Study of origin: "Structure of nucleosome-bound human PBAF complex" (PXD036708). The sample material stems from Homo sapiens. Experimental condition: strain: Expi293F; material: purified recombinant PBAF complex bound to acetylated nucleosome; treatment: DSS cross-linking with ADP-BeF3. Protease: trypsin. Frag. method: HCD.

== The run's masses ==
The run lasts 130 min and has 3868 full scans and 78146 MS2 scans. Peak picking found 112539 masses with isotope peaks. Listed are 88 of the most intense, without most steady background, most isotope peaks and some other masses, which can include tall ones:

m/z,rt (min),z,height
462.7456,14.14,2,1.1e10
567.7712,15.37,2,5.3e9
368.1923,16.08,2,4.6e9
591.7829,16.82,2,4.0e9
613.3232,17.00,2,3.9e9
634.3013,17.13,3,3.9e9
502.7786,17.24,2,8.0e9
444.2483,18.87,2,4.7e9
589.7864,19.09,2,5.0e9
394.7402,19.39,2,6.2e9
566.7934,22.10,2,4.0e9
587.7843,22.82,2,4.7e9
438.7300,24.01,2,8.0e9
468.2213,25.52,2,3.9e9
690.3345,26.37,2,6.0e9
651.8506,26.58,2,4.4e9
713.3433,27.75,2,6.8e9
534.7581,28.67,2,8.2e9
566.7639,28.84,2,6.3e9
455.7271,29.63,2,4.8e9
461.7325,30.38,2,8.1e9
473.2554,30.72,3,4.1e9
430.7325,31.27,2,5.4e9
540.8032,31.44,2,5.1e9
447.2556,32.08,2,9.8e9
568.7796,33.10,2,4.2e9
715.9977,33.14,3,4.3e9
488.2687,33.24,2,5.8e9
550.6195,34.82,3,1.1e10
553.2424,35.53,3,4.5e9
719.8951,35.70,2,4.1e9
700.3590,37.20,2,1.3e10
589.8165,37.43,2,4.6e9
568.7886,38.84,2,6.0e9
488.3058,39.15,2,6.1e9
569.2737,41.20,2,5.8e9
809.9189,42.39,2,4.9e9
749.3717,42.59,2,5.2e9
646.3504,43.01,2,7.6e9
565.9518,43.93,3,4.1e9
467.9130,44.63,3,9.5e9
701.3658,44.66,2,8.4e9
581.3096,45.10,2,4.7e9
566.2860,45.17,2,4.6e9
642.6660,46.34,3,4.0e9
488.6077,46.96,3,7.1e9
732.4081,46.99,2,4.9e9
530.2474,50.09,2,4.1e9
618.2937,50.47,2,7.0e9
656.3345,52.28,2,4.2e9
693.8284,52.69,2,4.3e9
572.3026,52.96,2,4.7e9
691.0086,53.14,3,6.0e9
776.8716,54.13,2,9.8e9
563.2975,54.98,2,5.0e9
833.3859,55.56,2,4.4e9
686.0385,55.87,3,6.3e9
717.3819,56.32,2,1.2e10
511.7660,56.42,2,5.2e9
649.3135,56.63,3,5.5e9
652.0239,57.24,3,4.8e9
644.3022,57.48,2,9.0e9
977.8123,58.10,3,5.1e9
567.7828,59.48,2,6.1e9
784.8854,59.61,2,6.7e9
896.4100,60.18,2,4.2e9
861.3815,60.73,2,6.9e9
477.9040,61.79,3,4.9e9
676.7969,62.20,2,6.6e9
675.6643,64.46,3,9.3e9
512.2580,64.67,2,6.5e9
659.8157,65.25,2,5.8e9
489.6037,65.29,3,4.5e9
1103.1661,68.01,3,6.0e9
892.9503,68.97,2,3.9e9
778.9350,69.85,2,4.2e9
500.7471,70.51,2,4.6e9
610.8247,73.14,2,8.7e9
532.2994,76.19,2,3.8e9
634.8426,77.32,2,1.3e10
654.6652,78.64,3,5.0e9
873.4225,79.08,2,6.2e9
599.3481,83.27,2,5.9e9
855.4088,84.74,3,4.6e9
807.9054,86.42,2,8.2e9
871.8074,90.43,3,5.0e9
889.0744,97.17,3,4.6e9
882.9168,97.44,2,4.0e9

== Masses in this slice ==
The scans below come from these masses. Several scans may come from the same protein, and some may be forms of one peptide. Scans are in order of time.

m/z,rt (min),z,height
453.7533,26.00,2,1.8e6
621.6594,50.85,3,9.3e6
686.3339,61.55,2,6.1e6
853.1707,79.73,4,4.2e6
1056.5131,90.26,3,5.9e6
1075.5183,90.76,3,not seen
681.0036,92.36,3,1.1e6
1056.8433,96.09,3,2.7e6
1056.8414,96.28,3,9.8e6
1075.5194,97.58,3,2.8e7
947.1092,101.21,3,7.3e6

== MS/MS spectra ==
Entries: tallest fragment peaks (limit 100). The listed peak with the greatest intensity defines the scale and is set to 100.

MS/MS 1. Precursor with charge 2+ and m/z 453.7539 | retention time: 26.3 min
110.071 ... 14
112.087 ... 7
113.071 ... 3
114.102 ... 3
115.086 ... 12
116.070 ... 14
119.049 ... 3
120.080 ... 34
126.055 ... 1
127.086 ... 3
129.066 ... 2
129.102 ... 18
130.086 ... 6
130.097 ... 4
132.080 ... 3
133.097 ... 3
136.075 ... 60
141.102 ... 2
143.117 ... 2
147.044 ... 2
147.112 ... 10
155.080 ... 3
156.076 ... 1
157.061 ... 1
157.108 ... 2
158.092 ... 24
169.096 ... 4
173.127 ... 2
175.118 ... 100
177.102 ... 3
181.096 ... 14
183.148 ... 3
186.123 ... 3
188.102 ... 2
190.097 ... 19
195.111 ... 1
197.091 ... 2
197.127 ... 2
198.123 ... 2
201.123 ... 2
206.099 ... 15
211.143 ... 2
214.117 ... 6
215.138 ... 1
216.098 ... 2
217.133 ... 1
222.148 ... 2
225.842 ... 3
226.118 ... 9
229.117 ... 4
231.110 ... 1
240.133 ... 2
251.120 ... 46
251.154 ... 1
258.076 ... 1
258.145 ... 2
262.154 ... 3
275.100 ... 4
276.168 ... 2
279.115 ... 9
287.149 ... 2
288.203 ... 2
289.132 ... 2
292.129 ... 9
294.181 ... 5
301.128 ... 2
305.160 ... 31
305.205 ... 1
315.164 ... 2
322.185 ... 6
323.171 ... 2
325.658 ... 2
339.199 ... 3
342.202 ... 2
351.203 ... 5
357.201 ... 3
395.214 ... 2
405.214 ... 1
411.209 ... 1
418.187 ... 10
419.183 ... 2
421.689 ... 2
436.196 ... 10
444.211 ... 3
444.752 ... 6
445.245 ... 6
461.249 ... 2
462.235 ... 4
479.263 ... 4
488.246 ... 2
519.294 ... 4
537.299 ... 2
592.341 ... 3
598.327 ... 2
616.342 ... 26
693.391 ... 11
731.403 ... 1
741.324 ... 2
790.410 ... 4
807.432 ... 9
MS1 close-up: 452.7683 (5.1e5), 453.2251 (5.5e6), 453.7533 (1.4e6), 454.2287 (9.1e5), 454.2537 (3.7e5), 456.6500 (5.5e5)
Top hit: VNTLQGFK (confidence 0.98)
From: Bromodomain-containing protein 7 (BRD7, Q9NPI1)
Interpreted peaks:
- 120.080: immonium F
- 129.102: y1-18
- 130.086: y1-17
- 147.112: y1
- 186.123: a2
- 197.091: b2-17
- 214.117: b2
- 240.133: y4^2+
- 276.168: y2-18
- 294.181: y2
- 315.164: b3
- 351.203: y3
- 395.214: y7-18^2+
- 444.752: precursor-18^2+
- 445.245: precursor-17^2+
- 461.249: y4-18
- 462.235: y4-17
- 479.263: y4
- 592.341: y5
- 693.391: y6
- 790.410: y7-17
- 807.432: y7

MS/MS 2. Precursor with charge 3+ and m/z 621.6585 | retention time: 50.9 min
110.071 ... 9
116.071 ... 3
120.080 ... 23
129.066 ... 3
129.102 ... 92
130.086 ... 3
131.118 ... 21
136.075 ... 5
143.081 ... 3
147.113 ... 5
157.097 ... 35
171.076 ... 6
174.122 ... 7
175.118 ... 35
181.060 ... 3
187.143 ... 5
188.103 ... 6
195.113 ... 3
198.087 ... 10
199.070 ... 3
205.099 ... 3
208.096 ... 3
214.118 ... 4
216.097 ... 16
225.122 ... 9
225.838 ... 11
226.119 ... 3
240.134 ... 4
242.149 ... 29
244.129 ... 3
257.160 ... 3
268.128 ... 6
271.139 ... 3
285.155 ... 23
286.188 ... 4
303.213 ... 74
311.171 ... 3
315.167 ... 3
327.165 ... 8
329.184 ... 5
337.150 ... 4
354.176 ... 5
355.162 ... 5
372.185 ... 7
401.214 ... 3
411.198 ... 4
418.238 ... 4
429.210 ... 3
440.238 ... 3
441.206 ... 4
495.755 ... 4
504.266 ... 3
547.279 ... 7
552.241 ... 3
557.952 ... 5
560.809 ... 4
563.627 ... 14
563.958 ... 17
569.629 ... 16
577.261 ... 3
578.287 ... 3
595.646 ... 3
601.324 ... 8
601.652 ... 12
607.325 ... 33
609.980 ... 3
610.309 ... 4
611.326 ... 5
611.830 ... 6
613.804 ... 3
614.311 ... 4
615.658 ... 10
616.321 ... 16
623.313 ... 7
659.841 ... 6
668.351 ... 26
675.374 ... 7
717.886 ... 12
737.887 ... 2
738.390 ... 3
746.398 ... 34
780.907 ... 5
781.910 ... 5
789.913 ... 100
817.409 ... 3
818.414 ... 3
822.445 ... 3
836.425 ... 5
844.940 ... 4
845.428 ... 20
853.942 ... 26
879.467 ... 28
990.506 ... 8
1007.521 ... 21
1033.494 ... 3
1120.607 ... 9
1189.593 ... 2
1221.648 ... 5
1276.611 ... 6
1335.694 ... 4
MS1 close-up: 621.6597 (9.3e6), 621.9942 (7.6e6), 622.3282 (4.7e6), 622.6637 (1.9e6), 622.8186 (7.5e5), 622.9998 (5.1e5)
Top hit: [+43.0058]-LQSGVNTLQGFKEDKR (confidence 0.85)
From: Bromodomain-containing protein 7 (BRD7, Q9NPI1)
Interpreted peaks:
- 120.080: immonium F
- 129.102: a1
- 157.097: b1
- 175.118: y1
- 188.103: int. QS-28
- 198.087: int. QS-18
- 214.118: int. VN
- 216.097: int. QS
- 242.149: int. LQ
- 244.129: int. DK
- 257.160: a2
- 268.128: b2-17
- 271.139: int. GVN
- 285.155: b2
- 286.188: y2-17
- 303.213: y2
- 315.167: int. VNT
- 329.184: y5-18^2+
- 354.176: b3-18
- 355.162: b3-17
- 372.185: b3
- 401.214: y3-17
- 411.198: b4-18
- 418.238: y3
- 429.210: b4
- 440.238: y7^2+
- 495.755: y8-17^2+
- 504.266: y8^2+
- 547.279: y4
- 560.809: y9^2+
- 569.629: y15^3+
- 611.326: y10^2+
- 611.830: y10^2+ M+1
- 615.658: precursor-18^3+
- 659.841: y11-17^2+
- 668.351: y11^2+
- 675.374: y5
- 717.886: y12^2+
- 737.887: y13-17^2+
- 738.390: y13-17^2+ M+1
- 746.398: y13^2+
- 780.907: y14-18^2+
- 789.913: y14^2+
- 822.445: y6
- 836.425: b15-17^2+
- 844.940: b15^2+
- 845.428: y15-17^2+
- 853.942: y15^2+
- 879.467: y7
- 990.506: y8-17
- 1007.521: y8
- 1120.607: y9
- 1221.648: y10
- 1335.694: y11

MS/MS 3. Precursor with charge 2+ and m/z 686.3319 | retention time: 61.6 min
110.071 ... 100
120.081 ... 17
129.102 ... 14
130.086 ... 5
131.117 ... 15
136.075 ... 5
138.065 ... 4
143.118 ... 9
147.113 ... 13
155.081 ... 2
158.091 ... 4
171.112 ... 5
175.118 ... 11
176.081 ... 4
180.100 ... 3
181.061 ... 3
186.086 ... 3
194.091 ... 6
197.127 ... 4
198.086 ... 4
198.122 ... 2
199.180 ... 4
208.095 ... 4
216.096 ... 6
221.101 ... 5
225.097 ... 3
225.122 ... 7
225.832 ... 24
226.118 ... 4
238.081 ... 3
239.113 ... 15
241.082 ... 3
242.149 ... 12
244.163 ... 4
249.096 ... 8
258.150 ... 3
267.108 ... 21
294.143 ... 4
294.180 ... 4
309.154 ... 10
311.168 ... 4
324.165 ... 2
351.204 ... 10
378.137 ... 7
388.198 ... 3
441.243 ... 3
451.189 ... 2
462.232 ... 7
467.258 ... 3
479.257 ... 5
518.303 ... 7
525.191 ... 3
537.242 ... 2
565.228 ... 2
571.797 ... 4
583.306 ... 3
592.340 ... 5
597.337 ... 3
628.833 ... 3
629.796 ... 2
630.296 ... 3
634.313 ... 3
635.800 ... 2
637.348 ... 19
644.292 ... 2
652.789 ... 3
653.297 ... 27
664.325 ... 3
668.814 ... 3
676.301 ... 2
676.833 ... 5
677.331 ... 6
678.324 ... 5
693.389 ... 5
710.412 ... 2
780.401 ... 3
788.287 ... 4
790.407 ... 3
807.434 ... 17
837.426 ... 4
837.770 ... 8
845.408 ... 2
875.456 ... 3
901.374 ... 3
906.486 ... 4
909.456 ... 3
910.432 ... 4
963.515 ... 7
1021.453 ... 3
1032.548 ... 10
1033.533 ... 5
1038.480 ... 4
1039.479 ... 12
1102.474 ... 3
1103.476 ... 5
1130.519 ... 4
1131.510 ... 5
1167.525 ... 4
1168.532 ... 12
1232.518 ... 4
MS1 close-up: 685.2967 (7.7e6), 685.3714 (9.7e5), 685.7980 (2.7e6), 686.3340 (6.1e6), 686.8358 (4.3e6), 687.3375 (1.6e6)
Compared with scan 1, this peptide measures about 465.16 Da heavier. The peaks in common include that scan's y1, y2, y3, y4, y5, y6 and y7.
Top hit: LQS[+79.9663]GVNTLQGFK (confidence 0.99)
From: Bromodomain-containing protein 7 (BRD7, Q9NPI1)
Interpreted peaks:
- 120.081: immonium F
- 129.102: y1-18
- 130.086: y1-17
- 147.113: y1
- 225.122: b2-17
- 242.149: b2
- 294.180: y2
- 311.168: b3-98
- 351.204: y3
- 462.232: y4-17
- 467.258: b5-98
- 479.257: y4
- 537.242: a5
- 565.228: b5
- 592.340: y5
- 629.796: y11^2+
- 630.296: y11^2+ M+1
- 637.348: precursor-98^2+
- 677.331: precursor-18^2+
- 693.389: y6
- 790.407: y7-17
- 807.434: y7
- 906.486: y8
- 963.515: y9
- 1021.453: b9
- 1032.548: y10-98
- 1130.519: y10

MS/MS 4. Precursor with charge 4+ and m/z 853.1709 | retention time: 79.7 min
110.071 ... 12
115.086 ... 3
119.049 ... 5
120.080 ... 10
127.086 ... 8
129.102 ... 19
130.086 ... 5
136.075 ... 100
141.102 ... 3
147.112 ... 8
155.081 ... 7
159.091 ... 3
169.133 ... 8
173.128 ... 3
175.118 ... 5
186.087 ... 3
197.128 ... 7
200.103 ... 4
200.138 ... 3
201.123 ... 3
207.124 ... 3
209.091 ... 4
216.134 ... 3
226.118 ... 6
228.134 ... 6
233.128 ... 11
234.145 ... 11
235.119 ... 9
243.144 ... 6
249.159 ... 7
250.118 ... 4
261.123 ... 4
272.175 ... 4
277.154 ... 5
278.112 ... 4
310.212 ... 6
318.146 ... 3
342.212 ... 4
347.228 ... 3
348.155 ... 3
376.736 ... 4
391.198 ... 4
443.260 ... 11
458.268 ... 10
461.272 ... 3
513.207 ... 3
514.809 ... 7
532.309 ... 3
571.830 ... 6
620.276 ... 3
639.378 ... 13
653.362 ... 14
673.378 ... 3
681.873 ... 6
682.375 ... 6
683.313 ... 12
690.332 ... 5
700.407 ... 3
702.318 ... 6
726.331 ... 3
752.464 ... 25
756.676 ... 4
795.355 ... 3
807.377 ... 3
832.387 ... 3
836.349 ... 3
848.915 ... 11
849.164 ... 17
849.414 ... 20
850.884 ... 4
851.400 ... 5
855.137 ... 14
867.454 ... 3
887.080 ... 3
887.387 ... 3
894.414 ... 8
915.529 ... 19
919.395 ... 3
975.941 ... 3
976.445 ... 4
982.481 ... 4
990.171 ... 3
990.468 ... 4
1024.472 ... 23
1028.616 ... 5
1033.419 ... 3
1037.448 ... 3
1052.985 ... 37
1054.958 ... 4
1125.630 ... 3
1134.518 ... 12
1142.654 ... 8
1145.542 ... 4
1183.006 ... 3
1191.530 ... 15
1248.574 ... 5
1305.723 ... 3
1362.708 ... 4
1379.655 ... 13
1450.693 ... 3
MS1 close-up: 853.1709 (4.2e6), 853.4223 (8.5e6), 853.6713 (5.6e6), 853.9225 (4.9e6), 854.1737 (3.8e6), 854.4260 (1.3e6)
Top hit: NKVTPVLYLNYGPYSSYAPHYDSTFANISK (confidence 0.99)
From: Bromodomain-containing protein 7 (BRD7, Q9NPI1)
Interpreted peaks:
- 110.071: immonium H
- 120.080: immonium F
- 127.086: int. GP-28
- 129.102: y1-18
- 130.086: y1-17
- 136.075: immonium Y
- 147.112: y1
- 155.081: int. GP
- 169.133: int. PV-28
- 173.128: int. VT-28
- 186.087: int. AN
- 197.128: int. PV
- 200.138: int. LN-28
- 201.123: int. VT
- 207.124: int. PH-28
- 216.134: y2-18
- 226.118: b2-17
- 228.134: int. LN
- 233.128: int. PY-28
- 234.145: y2
- 235.119: int. PH
- 243.144: b2
- 249.159: int. LY-28
- 250.118: int. NY-28
- 261.123: int. PY
- 277.154: int. LY
- 278.112: int. NY
- 310.212: int. PVL
- 318.146: int. YGP
- 342.212: b3
- 347.228: y3
- 348.155: int. PYS
- 376.736: b7^2+
- 391.198: int. YLN
- 443.260: b4
- 458.268: b8^2+
- 461.272: y4
- 513.207: int. PHYD
- 514.809: b9^2+
- 532.309: y5
- 571.830: b10^2+
- 639.378: b6
- 653.362: b11^2+
- 681.873: b12^2+
- 682.375: b12^2+ M+1
- 683.313: y18^3+
- 690.332: y12^2+
- 702.318: y19^3+
- 752.464: b7
- 756.676: y20^3+
- 807.377: y14^2+
- 832.387: y22^3+
- 848.915: precursor-17^4+
- 849.164: precursor-17^4+ M+1
- 849.414: precursor-17^4+ M+2
- 867.454: y8
- 894.414: y16^2+
- 915.529: b8
- 975.941: y17^2+
- 976.445: y17^2+ M+1
- 982.481: y9
- 1024.472: y18^2+
- 1028.616: b9
- 1052.985: y19^2+
- 1125.630: b10-17
- 1134.518: y20^2+
- 1142.654: b10
- 1145.542: y10
- 1191.530: y21^2+
- 1305.723: b11
- 1379.655: y12
- 1450.693: y13

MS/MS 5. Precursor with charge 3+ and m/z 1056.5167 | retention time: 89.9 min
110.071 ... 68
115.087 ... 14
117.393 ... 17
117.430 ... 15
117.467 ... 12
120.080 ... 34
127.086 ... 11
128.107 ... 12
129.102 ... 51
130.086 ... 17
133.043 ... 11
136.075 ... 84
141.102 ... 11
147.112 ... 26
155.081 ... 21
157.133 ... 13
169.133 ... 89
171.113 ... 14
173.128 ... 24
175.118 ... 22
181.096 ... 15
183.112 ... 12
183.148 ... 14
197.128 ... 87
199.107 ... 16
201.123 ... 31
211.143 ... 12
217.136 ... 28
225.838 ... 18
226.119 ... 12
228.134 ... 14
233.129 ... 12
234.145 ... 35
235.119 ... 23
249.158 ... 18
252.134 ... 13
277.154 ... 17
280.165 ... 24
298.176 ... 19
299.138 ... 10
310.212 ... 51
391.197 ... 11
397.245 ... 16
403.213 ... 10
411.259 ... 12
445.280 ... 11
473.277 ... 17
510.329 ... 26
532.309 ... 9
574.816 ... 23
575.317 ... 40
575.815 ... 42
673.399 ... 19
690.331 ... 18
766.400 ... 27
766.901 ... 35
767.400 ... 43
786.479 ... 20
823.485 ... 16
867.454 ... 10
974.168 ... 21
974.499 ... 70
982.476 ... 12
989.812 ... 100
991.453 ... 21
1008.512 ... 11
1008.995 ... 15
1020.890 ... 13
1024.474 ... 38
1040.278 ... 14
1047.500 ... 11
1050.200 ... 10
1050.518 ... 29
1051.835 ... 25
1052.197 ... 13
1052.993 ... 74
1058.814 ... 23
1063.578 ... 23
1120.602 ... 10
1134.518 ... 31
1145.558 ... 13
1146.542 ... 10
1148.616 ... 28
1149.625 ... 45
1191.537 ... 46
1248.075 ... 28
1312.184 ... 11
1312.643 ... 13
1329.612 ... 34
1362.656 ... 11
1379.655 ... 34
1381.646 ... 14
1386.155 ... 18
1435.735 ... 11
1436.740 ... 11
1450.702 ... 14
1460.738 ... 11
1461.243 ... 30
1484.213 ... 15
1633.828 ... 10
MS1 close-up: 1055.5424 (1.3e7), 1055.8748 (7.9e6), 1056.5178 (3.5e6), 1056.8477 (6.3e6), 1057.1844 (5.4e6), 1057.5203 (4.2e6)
Against scan 4, this peptide measures about 242.13 Da lighter. Recurring here: that scan's y10, y12, y12^2+, y13, y18^2+, y19^2+, y20^2+ and y21^2+. Shifted by that mass: scan 4's b6 to 397.245 (b4 here), b7 to 510.329 (b5 here), b8 to 673.399 (b6 here), b9 to 786.479 (b7 here), b11 to 1063.578 (b9 here).
Top hit: VTPVLYLNYGPYSSYAPHYDSTFANISK (confidence 0.99)
From: Bromodomain-containing protein 7 (BRD7, Q9NPI1)
Interpreted peaks:
- 110.071: immonium H
- 120.080: immonium F
- 129.102: y1-18
- 130.086: y1-17
- 136.075: immonium Y
- 147.112: y1
- 173.128: a2
- 183.112: b2-18
- 201.123: b2
- 234.145: y2
- 280.165: b3-18
- 298.176: b3
- 310.212: int. PVL
- 391.197: int. YLN
- 397.245: b4
- 411.259: int. TPVL
- 473.277: int. PVLY
- 510.329: b5
- 532.309: y5
- 673.399: b6
- 690.331: y12^2+
- 786.479: b7
- 867.454: y8
- 982.476: y9
- 989.812: y26^3+
- 1024.474: y18^2+
- 1050.518: precursor-18^3+
- 1052.993: y19^2+
- 1063.578: b9
- 1120.602: b10
- 1134.518: y20^2+
- 1145.558: y10
- 1191.537: y21^2+
- 1248.075: y22^2+
- 1329.612: y23^2+
- 1379.655: y12
- 1386.155: y24^2+
- 1450.702: y13
- 1484.213: y26^2+

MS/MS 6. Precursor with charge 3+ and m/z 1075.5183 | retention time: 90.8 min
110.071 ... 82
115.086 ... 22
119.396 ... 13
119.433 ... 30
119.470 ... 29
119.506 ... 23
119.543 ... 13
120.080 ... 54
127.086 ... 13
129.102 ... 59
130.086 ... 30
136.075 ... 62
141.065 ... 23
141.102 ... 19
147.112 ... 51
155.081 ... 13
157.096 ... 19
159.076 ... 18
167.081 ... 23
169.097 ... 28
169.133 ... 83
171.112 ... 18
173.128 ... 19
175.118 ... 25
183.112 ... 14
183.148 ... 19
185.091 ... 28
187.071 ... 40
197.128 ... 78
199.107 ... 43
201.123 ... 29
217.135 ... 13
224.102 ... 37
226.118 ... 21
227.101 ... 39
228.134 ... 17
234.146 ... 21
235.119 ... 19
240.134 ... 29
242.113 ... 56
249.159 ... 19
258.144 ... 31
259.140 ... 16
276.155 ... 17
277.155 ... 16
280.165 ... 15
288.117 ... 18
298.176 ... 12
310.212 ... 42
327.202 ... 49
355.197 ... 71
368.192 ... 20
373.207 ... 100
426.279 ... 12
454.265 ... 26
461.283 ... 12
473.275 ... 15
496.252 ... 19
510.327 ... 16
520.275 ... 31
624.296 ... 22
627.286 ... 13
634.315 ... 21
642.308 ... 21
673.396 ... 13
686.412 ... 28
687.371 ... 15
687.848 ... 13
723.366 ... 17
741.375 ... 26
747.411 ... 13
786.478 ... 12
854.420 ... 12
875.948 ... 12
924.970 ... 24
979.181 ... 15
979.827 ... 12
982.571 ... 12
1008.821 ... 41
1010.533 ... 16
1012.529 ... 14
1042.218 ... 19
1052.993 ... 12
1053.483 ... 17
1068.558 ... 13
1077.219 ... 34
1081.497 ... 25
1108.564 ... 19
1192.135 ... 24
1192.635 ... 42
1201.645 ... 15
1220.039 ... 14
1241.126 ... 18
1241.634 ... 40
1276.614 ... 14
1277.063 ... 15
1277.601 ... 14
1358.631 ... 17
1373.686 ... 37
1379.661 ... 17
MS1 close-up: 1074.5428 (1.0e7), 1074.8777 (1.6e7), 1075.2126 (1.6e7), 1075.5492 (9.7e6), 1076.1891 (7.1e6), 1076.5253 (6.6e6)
Top hit: no confident match

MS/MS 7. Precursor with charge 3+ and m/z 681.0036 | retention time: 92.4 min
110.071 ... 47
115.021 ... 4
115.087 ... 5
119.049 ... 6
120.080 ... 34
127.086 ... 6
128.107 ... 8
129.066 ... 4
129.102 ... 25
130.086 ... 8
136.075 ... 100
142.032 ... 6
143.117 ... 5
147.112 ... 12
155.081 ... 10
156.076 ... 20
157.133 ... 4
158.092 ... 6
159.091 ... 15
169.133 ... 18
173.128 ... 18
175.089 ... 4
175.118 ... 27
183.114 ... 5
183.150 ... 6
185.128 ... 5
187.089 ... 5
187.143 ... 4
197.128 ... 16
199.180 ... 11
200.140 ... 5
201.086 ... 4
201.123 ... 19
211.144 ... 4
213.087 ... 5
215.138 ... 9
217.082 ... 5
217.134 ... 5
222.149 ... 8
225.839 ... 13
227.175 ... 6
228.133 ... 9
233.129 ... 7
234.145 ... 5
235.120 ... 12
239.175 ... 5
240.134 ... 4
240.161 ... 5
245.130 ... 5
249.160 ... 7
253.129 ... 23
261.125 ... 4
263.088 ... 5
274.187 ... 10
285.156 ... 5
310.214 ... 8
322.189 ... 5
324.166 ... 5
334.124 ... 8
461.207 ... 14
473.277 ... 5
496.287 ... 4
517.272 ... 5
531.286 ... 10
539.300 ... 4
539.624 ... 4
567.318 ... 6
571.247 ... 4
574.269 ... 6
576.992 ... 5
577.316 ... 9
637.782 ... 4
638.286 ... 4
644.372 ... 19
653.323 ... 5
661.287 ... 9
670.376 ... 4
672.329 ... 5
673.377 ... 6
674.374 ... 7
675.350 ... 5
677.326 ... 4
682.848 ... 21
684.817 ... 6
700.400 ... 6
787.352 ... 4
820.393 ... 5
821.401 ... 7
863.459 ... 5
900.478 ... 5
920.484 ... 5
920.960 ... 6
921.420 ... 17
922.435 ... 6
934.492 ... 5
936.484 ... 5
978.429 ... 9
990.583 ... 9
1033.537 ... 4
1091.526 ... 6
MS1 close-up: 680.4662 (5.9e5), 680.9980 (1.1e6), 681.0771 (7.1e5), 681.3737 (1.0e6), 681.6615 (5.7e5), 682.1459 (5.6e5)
Relative to scan 5, the neutral mass is about 1126.54 Da lighter. Recurring here: that scan's b2. Shifted by that mass, divided by the ion's charge: scan 5's y13 to 324.166 (y3 here), y18^2+ to 461.207 (y8^2+ here), y20^2+ to 571.247 (y10^2+ here), y22^2+ to 684.817 (y12^2+ here), y26^2+ to 920.960 (y16^2+ here).
Top hit: VTPVLYLNYGPYSSYAPH (confidence 0.99)
From: Bromodomain-containing protein 7 (BRD7, Q9NPI1)
Interpreted peaks:
- 110.071: immonium H
- 136.075: immonium Y
- 156.076: y1
- 173.128: a2
- 183.114: b2-18
- 201.123: b2
- 235.120: y2-18
- 253.129: y2
- 310.214: int. PVL
- 324.166: y3
- 461.207: y8^2+
- 473.277: int. PVLY
- 571.247: y10^2+
- 574.269: y5
- 661.287: y6
- 684.817: y12^2+
- 700.400: int. PVLYLN
- 920.960: y16^2+
- 921.420: y8
- 978.429: y9

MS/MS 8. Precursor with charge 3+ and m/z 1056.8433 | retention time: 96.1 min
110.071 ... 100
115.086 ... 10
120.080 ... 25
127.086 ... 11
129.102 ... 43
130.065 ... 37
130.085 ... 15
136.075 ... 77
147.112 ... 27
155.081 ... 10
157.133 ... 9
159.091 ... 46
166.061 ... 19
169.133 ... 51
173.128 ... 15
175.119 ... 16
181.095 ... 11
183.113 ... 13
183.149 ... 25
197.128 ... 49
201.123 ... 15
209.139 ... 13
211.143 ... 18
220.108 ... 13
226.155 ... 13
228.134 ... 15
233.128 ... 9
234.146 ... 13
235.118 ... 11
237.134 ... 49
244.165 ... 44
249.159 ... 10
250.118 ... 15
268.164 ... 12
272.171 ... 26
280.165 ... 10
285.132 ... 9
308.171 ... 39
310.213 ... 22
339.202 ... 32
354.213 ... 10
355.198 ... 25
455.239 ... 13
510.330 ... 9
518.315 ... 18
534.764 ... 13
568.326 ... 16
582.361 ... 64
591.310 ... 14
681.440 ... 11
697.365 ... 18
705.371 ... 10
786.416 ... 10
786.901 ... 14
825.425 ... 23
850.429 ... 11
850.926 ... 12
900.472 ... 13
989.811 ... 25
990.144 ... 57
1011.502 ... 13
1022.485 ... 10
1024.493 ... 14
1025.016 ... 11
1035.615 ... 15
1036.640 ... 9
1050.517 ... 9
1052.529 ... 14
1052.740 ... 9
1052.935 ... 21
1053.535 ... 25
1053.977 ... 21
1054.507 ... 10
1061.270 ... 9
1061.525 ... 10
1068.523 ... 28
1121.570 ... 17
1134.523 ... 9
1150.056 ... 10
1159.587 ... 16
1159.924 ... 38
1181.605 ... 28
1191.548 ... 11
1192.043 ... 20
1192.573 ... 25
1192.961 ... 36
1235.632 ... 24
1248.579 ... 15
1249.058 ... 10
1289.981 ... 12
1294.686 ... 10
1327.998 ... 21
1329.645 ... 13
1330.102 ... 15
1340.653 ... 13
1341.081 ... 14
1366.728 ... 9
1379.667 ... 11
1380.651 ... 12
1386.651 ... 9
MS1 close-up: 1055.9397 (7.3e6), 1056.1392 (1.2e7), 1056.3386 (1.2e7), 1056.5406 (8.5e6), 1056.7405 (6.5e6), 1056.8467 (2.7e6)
Against scan 5, the neutral mass is about 0.98 Da heavier. Shared peaks include scan 5's b2, b5, y1, y2, y12, y18^2+ and y20^2+. Moved by the same mass, divided by the ion's charge: that scan's b10 to 1121.570, y21^2+ to 1192.043, y22^2+ to 1248.579, y23^2+ to 1330.102, y24^2+ to 1386.651.
Top hit: VTPVLYLN[+0.9840]YGPYSSYAPHYDSTFANISK (confidence 0.80); or VTPVLYLNYGPYSSYAPHYDSTFAN[+0.9840]ISK (confidence 0.05)
The peaks do not settle the modification site.
From: Bromodomain-containing protein 7 (BRD7, Q9NPI1)
Interpreted peaks (best match):
- 110.071: immonium H
- 120.080: immonium F
- 129.102: y1-18
- 130.085: y1-17
- 136.075: immonium Y
- 147.112: y1
- 173.128: a2
- 183.113: b2-18
- 201.123: b2
- 234.146: y2
- 280.165: b3-18
- 310.213: int. PVL
- 510.330: b5
- 850.429: y8-17
- 990.144: y26^3+
- 1024.493: y18^2+
- 1121.570: b10
- 1134.523: y20^2+
- 1192.043: y21^2+
- 1248.579: y22^2+
- 1330.102: y23^2+
- 1379.667: y12
- 1386.651: y24^2+

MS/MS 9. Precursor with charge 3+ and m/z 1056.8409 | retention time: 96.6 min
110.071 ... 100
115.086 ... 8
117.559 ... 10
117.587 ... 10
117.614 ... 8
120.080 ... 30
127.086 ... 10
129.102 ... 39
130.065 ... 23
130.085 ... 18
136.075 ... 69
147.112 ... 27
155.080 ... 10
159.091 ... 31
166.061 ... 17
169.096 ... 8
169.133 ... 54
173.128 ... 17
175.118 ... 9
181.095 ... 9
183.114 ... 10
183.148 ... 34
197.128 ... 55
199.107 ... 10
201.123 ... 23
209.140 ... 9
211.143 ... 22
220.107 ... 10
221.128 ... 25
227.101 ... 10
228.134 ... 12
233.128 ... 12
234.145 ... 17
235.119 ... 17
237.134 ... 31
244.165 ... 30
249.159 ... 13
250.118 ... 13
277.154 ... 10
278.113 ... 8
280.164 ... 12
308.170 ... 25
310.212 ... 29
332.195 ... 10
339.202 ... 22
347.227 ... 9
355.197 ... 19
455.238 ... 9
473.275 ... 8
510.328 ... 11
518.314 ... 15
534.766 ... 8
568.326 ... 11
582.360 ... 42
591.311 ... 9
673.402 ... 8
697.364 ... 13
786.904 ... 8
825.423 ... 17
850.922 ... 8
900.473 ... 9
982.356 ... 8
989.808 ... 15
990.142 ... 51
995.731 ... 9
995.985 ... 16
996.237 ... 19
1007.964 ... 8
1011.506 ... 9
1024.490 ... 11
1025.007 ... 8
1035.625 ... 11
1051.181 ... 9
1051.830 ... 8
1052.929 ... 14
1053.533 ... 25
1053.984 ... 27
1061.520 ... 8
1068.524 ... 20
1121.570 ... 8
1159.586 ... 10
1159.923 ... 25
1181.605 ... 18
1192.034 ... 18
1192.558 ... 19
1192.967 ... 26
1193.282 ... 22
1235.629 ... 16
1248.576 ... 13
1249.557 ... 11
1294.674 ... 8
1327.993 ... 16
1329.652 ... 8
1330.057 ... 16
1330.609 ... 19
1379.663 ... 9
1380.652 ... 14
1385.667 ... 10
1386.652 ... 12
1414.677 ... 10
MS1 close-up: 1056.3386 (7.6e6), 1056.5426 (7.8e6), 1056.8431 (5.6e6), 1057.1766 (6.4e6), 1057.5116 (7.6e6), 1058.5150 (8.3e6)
Relative to scan 5, the neutral mass is about 0.97 Da heavier. The peaks in common include that scan's b2, b5, b6, y1, y2, y12 and y18^2+. Shifted by that mass, divided by the ion's charge: scan 5's b10 to 1121.570, y21^2+ to 1192.034, y22^2+ to 1248.576, y24^2+ to 1386.652, y26^3+ to 990.142.
Top hit: VTPVLYLN[+0.9840]YGPYSSYAPHYDSTFANISK (confidence 0.60); or VTPVLYLNYGPYSSYAPHYDSTFAN[+0.9840]ISK (confidence 0.25)
The peaks do not settle the modification site.
From: Bromodomain-containing protein 7 (BRD7, Q9NPI1)
Interpreted peaks (best match):
- 110.071: immonium H
- 120.080: immonium F
- 129.102: y1-18
- 130.085: y1-17
- 136.075: immonium Y
- 147.112: y1
- 173.128: a2
- 183.114: b2-18
- 201.123: b2
- 234.145: y2
- 280.164: b3-18
- 310.212: int. PVL
- 347.227: y3
- 473.275: int. PVLY
- 510.328: b5
- 673.402: b6
- 990.142: y26^3+
- 1024.490: y18^2+
- 1051.181: precursor-17^3+
- 1121.570: b10
- 1192.034: y21^2+
- 1248.576: y22^2+
- 1379.663: y12
- 1386.652: y24^2+

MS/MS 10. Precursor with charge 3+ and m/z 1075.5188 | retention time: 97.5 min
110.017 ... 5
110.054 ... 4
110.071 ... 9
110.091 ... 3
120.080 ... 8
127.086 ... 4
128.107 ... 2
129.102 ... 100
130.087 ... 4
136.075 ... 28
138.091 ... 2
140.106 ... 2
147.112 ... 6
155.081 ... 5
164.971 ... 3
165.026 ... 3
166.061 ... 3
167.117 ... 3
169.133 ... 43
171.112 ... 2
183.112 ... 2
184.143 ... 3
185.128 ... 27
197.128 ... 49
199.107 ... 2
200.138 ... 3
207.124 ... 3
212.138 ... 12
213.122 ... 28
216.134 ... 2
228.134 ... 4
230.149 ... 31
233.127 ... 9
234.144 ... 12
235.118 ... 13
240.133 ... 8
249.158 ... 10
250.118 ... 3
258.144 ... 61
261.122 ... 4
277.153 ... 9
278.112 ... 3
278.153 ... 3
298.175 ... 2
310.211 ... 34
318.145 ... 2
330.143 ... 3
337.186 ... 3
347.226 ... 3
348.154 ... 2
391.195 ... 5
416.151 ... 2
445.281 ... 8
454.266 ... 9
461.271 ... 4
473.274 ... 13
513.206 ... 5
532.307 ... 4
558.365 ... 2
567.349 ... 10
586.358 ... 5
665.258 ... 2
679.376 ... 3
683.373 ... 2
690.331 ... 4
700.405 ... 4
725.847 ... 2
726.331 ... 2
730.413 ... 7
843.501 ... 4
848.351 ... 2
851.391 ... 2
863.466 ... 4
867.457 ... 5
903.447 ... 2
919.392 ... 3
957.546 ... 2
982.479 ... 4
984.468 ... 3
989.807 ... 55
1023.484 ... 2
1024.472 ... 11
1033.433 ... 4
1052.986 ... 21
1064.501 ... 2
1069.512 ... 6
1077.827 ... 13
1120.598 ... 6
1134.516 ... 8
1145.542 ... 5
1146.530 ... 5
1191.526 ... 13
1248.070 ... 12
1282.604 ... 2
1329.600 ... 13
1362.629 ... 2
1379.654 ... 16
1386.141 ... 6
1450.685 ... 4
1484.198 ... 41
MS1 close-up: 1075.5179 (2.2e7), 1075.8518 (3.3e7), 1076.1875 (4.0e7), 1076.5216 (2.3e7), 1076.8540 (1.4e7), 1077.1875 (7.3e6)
Compared with scan 5, this peptide measures about 57.01 Da heavier. The peaks in common include scan 5's y19^2+, y20^2+, y21^2+, y22^2+, y23^2+, y24^2+, y26^2+ and y26^3+. Shifted by that mass: scan 5's b5 to 567.349, b6 to 730.413, b7 to 843.501, b9 to 1120.598.
Top hit: [+57.0215]-VTPVLYLNYGPYSSYAPHYDSTFANISK (confidence 0.65)
From: Bromodomain-containing protein 7 (BRD7, Q9NPI1), if the peptide is right
Interpreted peaks:
- 110.071: immonium H
- 120.080: immonium F
- 127.086: int. GP-28
- 129.102: a1
- 130.087: y1-17
- 136.075: immonium Y
- 147.112: y1
- 155.081: int. GP
- 169.133: int. PV-28
- 171.112: int. TP-28
- 197.128: int. PV
- 199.107: int. TP
- 200.138: int. LN-28
- 207.124: int. PH-28
- 216.134: y2-18
- 228.134: int. LN
- 230.149: a2
- 233.127: int. PY-28
- 234.144: y2
- 235.118: int. PH
- 240.133: b2-18
- 249.158: int. LY-28
- 250.118: int. NY-28
- 258.144: b2
- 261.122: int. PY
- 277.153: int. LY
- 278.112: int. NY
- 298.175: int. TPV
- 310.211: int. PVL
- 318.145: int. YGP
- 330.143: int. PYS-18
- 337.186: b3-18
- 347.226: y3
- 348.154: int. PYS
- 391.195: int. YLN
- 454.266: b4
- 461.271: y4
- 473.274: int. PVLY
- 513.206: int. PHYD
- 532.307: y5
- 567.349: b5
- 586.358: int. PVLYL
- 679.376: y6
- 690.331: y12^2+
- 700.405: int. PVLYLN
- 725.847: y13^2+
- 730.413: b6
- 843.501: b7
- 867.457: y8
- 957.546: b8
- 982.479: y9
- 989.807: y26^3+
- 1023.484: y27^3+
- 1024.472: y18^2+
- 1052.986: y19^2+
- 1069.512: precursor-18^3+
- 1120.598: b9
- 1134.516: y20^2+
- 1145.542: y10
- 1191.526: y21^2+
- 1248.070: y22^2+
- 1282.604: y11
- 1329.600: y23^2+
- 1362.629: y12-17
- 1379.654: y12
- 1386.141: y24^2+
- 1450.685: y13
- 1484.198: y26^2+

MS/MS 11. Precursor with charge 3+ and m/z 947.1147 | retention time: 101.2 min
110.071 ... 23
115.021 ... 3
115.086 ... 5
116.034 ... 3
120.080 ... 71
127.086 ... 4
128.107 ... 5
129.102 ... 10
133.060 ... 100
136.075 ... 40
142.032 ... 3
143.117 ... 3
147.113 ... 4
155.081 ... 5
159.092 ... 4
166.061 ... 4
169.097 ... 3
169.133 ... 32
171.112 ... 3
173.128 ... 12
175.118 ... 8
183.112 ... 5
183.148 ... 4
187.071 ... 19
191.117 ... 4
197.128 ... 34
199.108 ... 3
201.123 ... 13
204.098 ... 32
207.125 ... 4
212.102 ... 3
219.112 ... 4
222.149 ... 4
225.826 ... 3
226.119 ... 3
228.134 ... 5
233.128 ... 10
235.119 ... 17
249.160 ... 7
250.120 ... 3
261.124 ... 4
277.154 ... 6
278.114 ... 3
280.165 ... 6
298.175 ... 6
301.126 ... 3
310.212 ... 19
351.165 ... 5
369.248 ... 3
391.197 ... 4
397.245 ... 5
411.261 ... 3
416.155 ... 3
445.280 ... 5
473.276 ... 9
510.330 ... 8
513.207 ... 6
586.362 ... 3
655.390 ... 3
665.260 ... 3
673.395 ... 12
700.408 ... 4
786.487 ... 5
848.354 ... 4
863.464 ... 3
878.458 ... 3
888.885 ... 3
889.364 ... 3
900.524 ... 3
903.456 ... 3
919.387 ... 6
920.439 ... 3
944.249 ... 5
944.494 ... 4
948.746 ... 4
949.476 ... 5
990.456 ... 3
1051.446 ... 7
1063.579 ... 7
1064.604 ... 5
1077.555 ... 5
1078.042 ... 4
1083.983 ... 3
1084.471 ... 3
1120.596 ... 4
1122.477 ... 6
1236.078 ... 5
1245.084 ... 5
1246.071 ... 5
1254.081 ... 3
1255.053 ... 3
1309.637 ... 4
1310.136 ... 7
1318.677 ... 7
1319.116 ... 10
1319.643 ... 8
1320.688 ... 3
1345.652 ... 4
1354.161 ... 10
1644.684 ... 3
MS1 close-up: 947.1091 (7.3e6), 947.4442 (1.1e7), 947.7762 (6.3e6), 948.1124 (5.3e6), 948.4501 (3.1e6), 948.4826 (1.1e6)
Relative to scan 5, the neutral mass is about 328.21 Da lighter. The peaks in common include that scan's b2, b3, b4, b5, b6, b7, b9 and b10. Shifted by that mass, divided by the ion's charge: scan 5's y5 to 204.098 (y2 here), y12 to 1051.446 (y9 here), y13 to 1122.477 (y10 here), y19^2+ to 888.885 (y16^2+ here), y22^2+ to 1083.983 (y19^2+ here).
Top hit: VTPVLYLNYGPYSSYAPHYDSTFAN (confidence 0.90)
From: Bromodomain-containing protein 7 (BRD7, Q9NPI1)
Interpreted peaks:
- 110.071: immonium H
- 116.034: y1-17
- 120.080: immonium F
- 127.086: int. GP-28
- 133.060: y1
- 136.075: immonium Y
- 155.081: int. GP
- 169.097: int. AP
- 169.133: int. PV-28
- 171.112: int. TP-28
- 173.128: a2
- 183.112: b2-18
- 187.071: y2-17
- 191.117: int. FA-28
- 197.128: int. PV
- 199.108: int. TP
- 201.123: b2
- 204.098: y2
- 207.125: int. PH-28
- 219.112: int. FA
- 228.134: int. LN
- 233.128: int. PY-28
- 235.119: int. PH
- 249.160: int. LY-28
- 250.120: int. NY-28
- 261.124: int. PY
- 277.154: int. LY
- 278.114: int. NY
- 280.165: b3-18
- 298.175: b3
- 310.212: int. PVL
- 351.165: y3
- 369.248: a4
- 391.197: int. YLN
- 397.245: b4
- 411.261: int. TPVL
- 416.155: int. HYD
- 473.276: int. PVLY
- 510.330: b5
- 513.207: int. PHYD
- 586.362: int. PVLYL
- 655.390: b6-18
- 673.395: b6
- 786.487: b7
- 888.885: y16^2+
- 900.524: b8
- 1051.446: y9
- 1063.579: b9
- 1083.983: y19^2+
- 1120.596: b10
- 1122.477: y10
- 1236.078: b22-18^2+
- 1245.084: b22^2+
- 1309.637: b23-18^2+
- 1310.136: b23-18^2+ M+1
- 1345.652: b24-17^2+
- 1354.161: b24^2+

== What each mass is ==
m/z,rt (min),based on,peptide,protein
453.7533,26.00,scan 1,VNTLQGFK,BRD7
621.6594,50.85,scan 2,[+43.0058]-LQSGVNTLQGFKEDKR,BRD7
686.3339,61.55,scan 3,LQS[+79.9663]GVNTLQGFK,BRD7
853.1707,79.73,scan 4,NKVTPVLYLNYGPYSSYAPHYDSTFANISK,BRD7
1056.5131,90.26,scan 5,VTPVLYLNYGPYSSYAPHYDSTFANISK,BRD7
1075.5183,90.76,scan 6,unknown,-
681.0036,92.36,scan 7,VTPVLYLNYGPYSSYAPH,BRD7
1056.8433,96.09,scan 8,VTPVLYLN[+0.9840]YGPYSSYAPHYDSTFANISK (site uncertain),BRD7
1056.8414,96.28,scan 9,VTPVLYLN[+0.9840]YGPYSSYAPHYDSTFANISK (site uncertain),BRD7
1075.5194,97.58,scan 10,[+57.0215]-VTPVLYLNYGPYSSYAPHYDSTFANISK (uncertain),"BRD7, if the peptide is right"
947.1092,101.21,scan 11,VTPVLYLNYGPYSSYAPHYDSTFAN,BRD7

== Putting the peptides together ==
- Scans 1, 2, 3, 4, 5, 7, 8, 9 and 11: 7 peptides of Bromodomain-containing protein 7 (BRD7, Q9NPI1). These scans cover residues 378-423 of its 651 residues. Scan 10 may belong here too.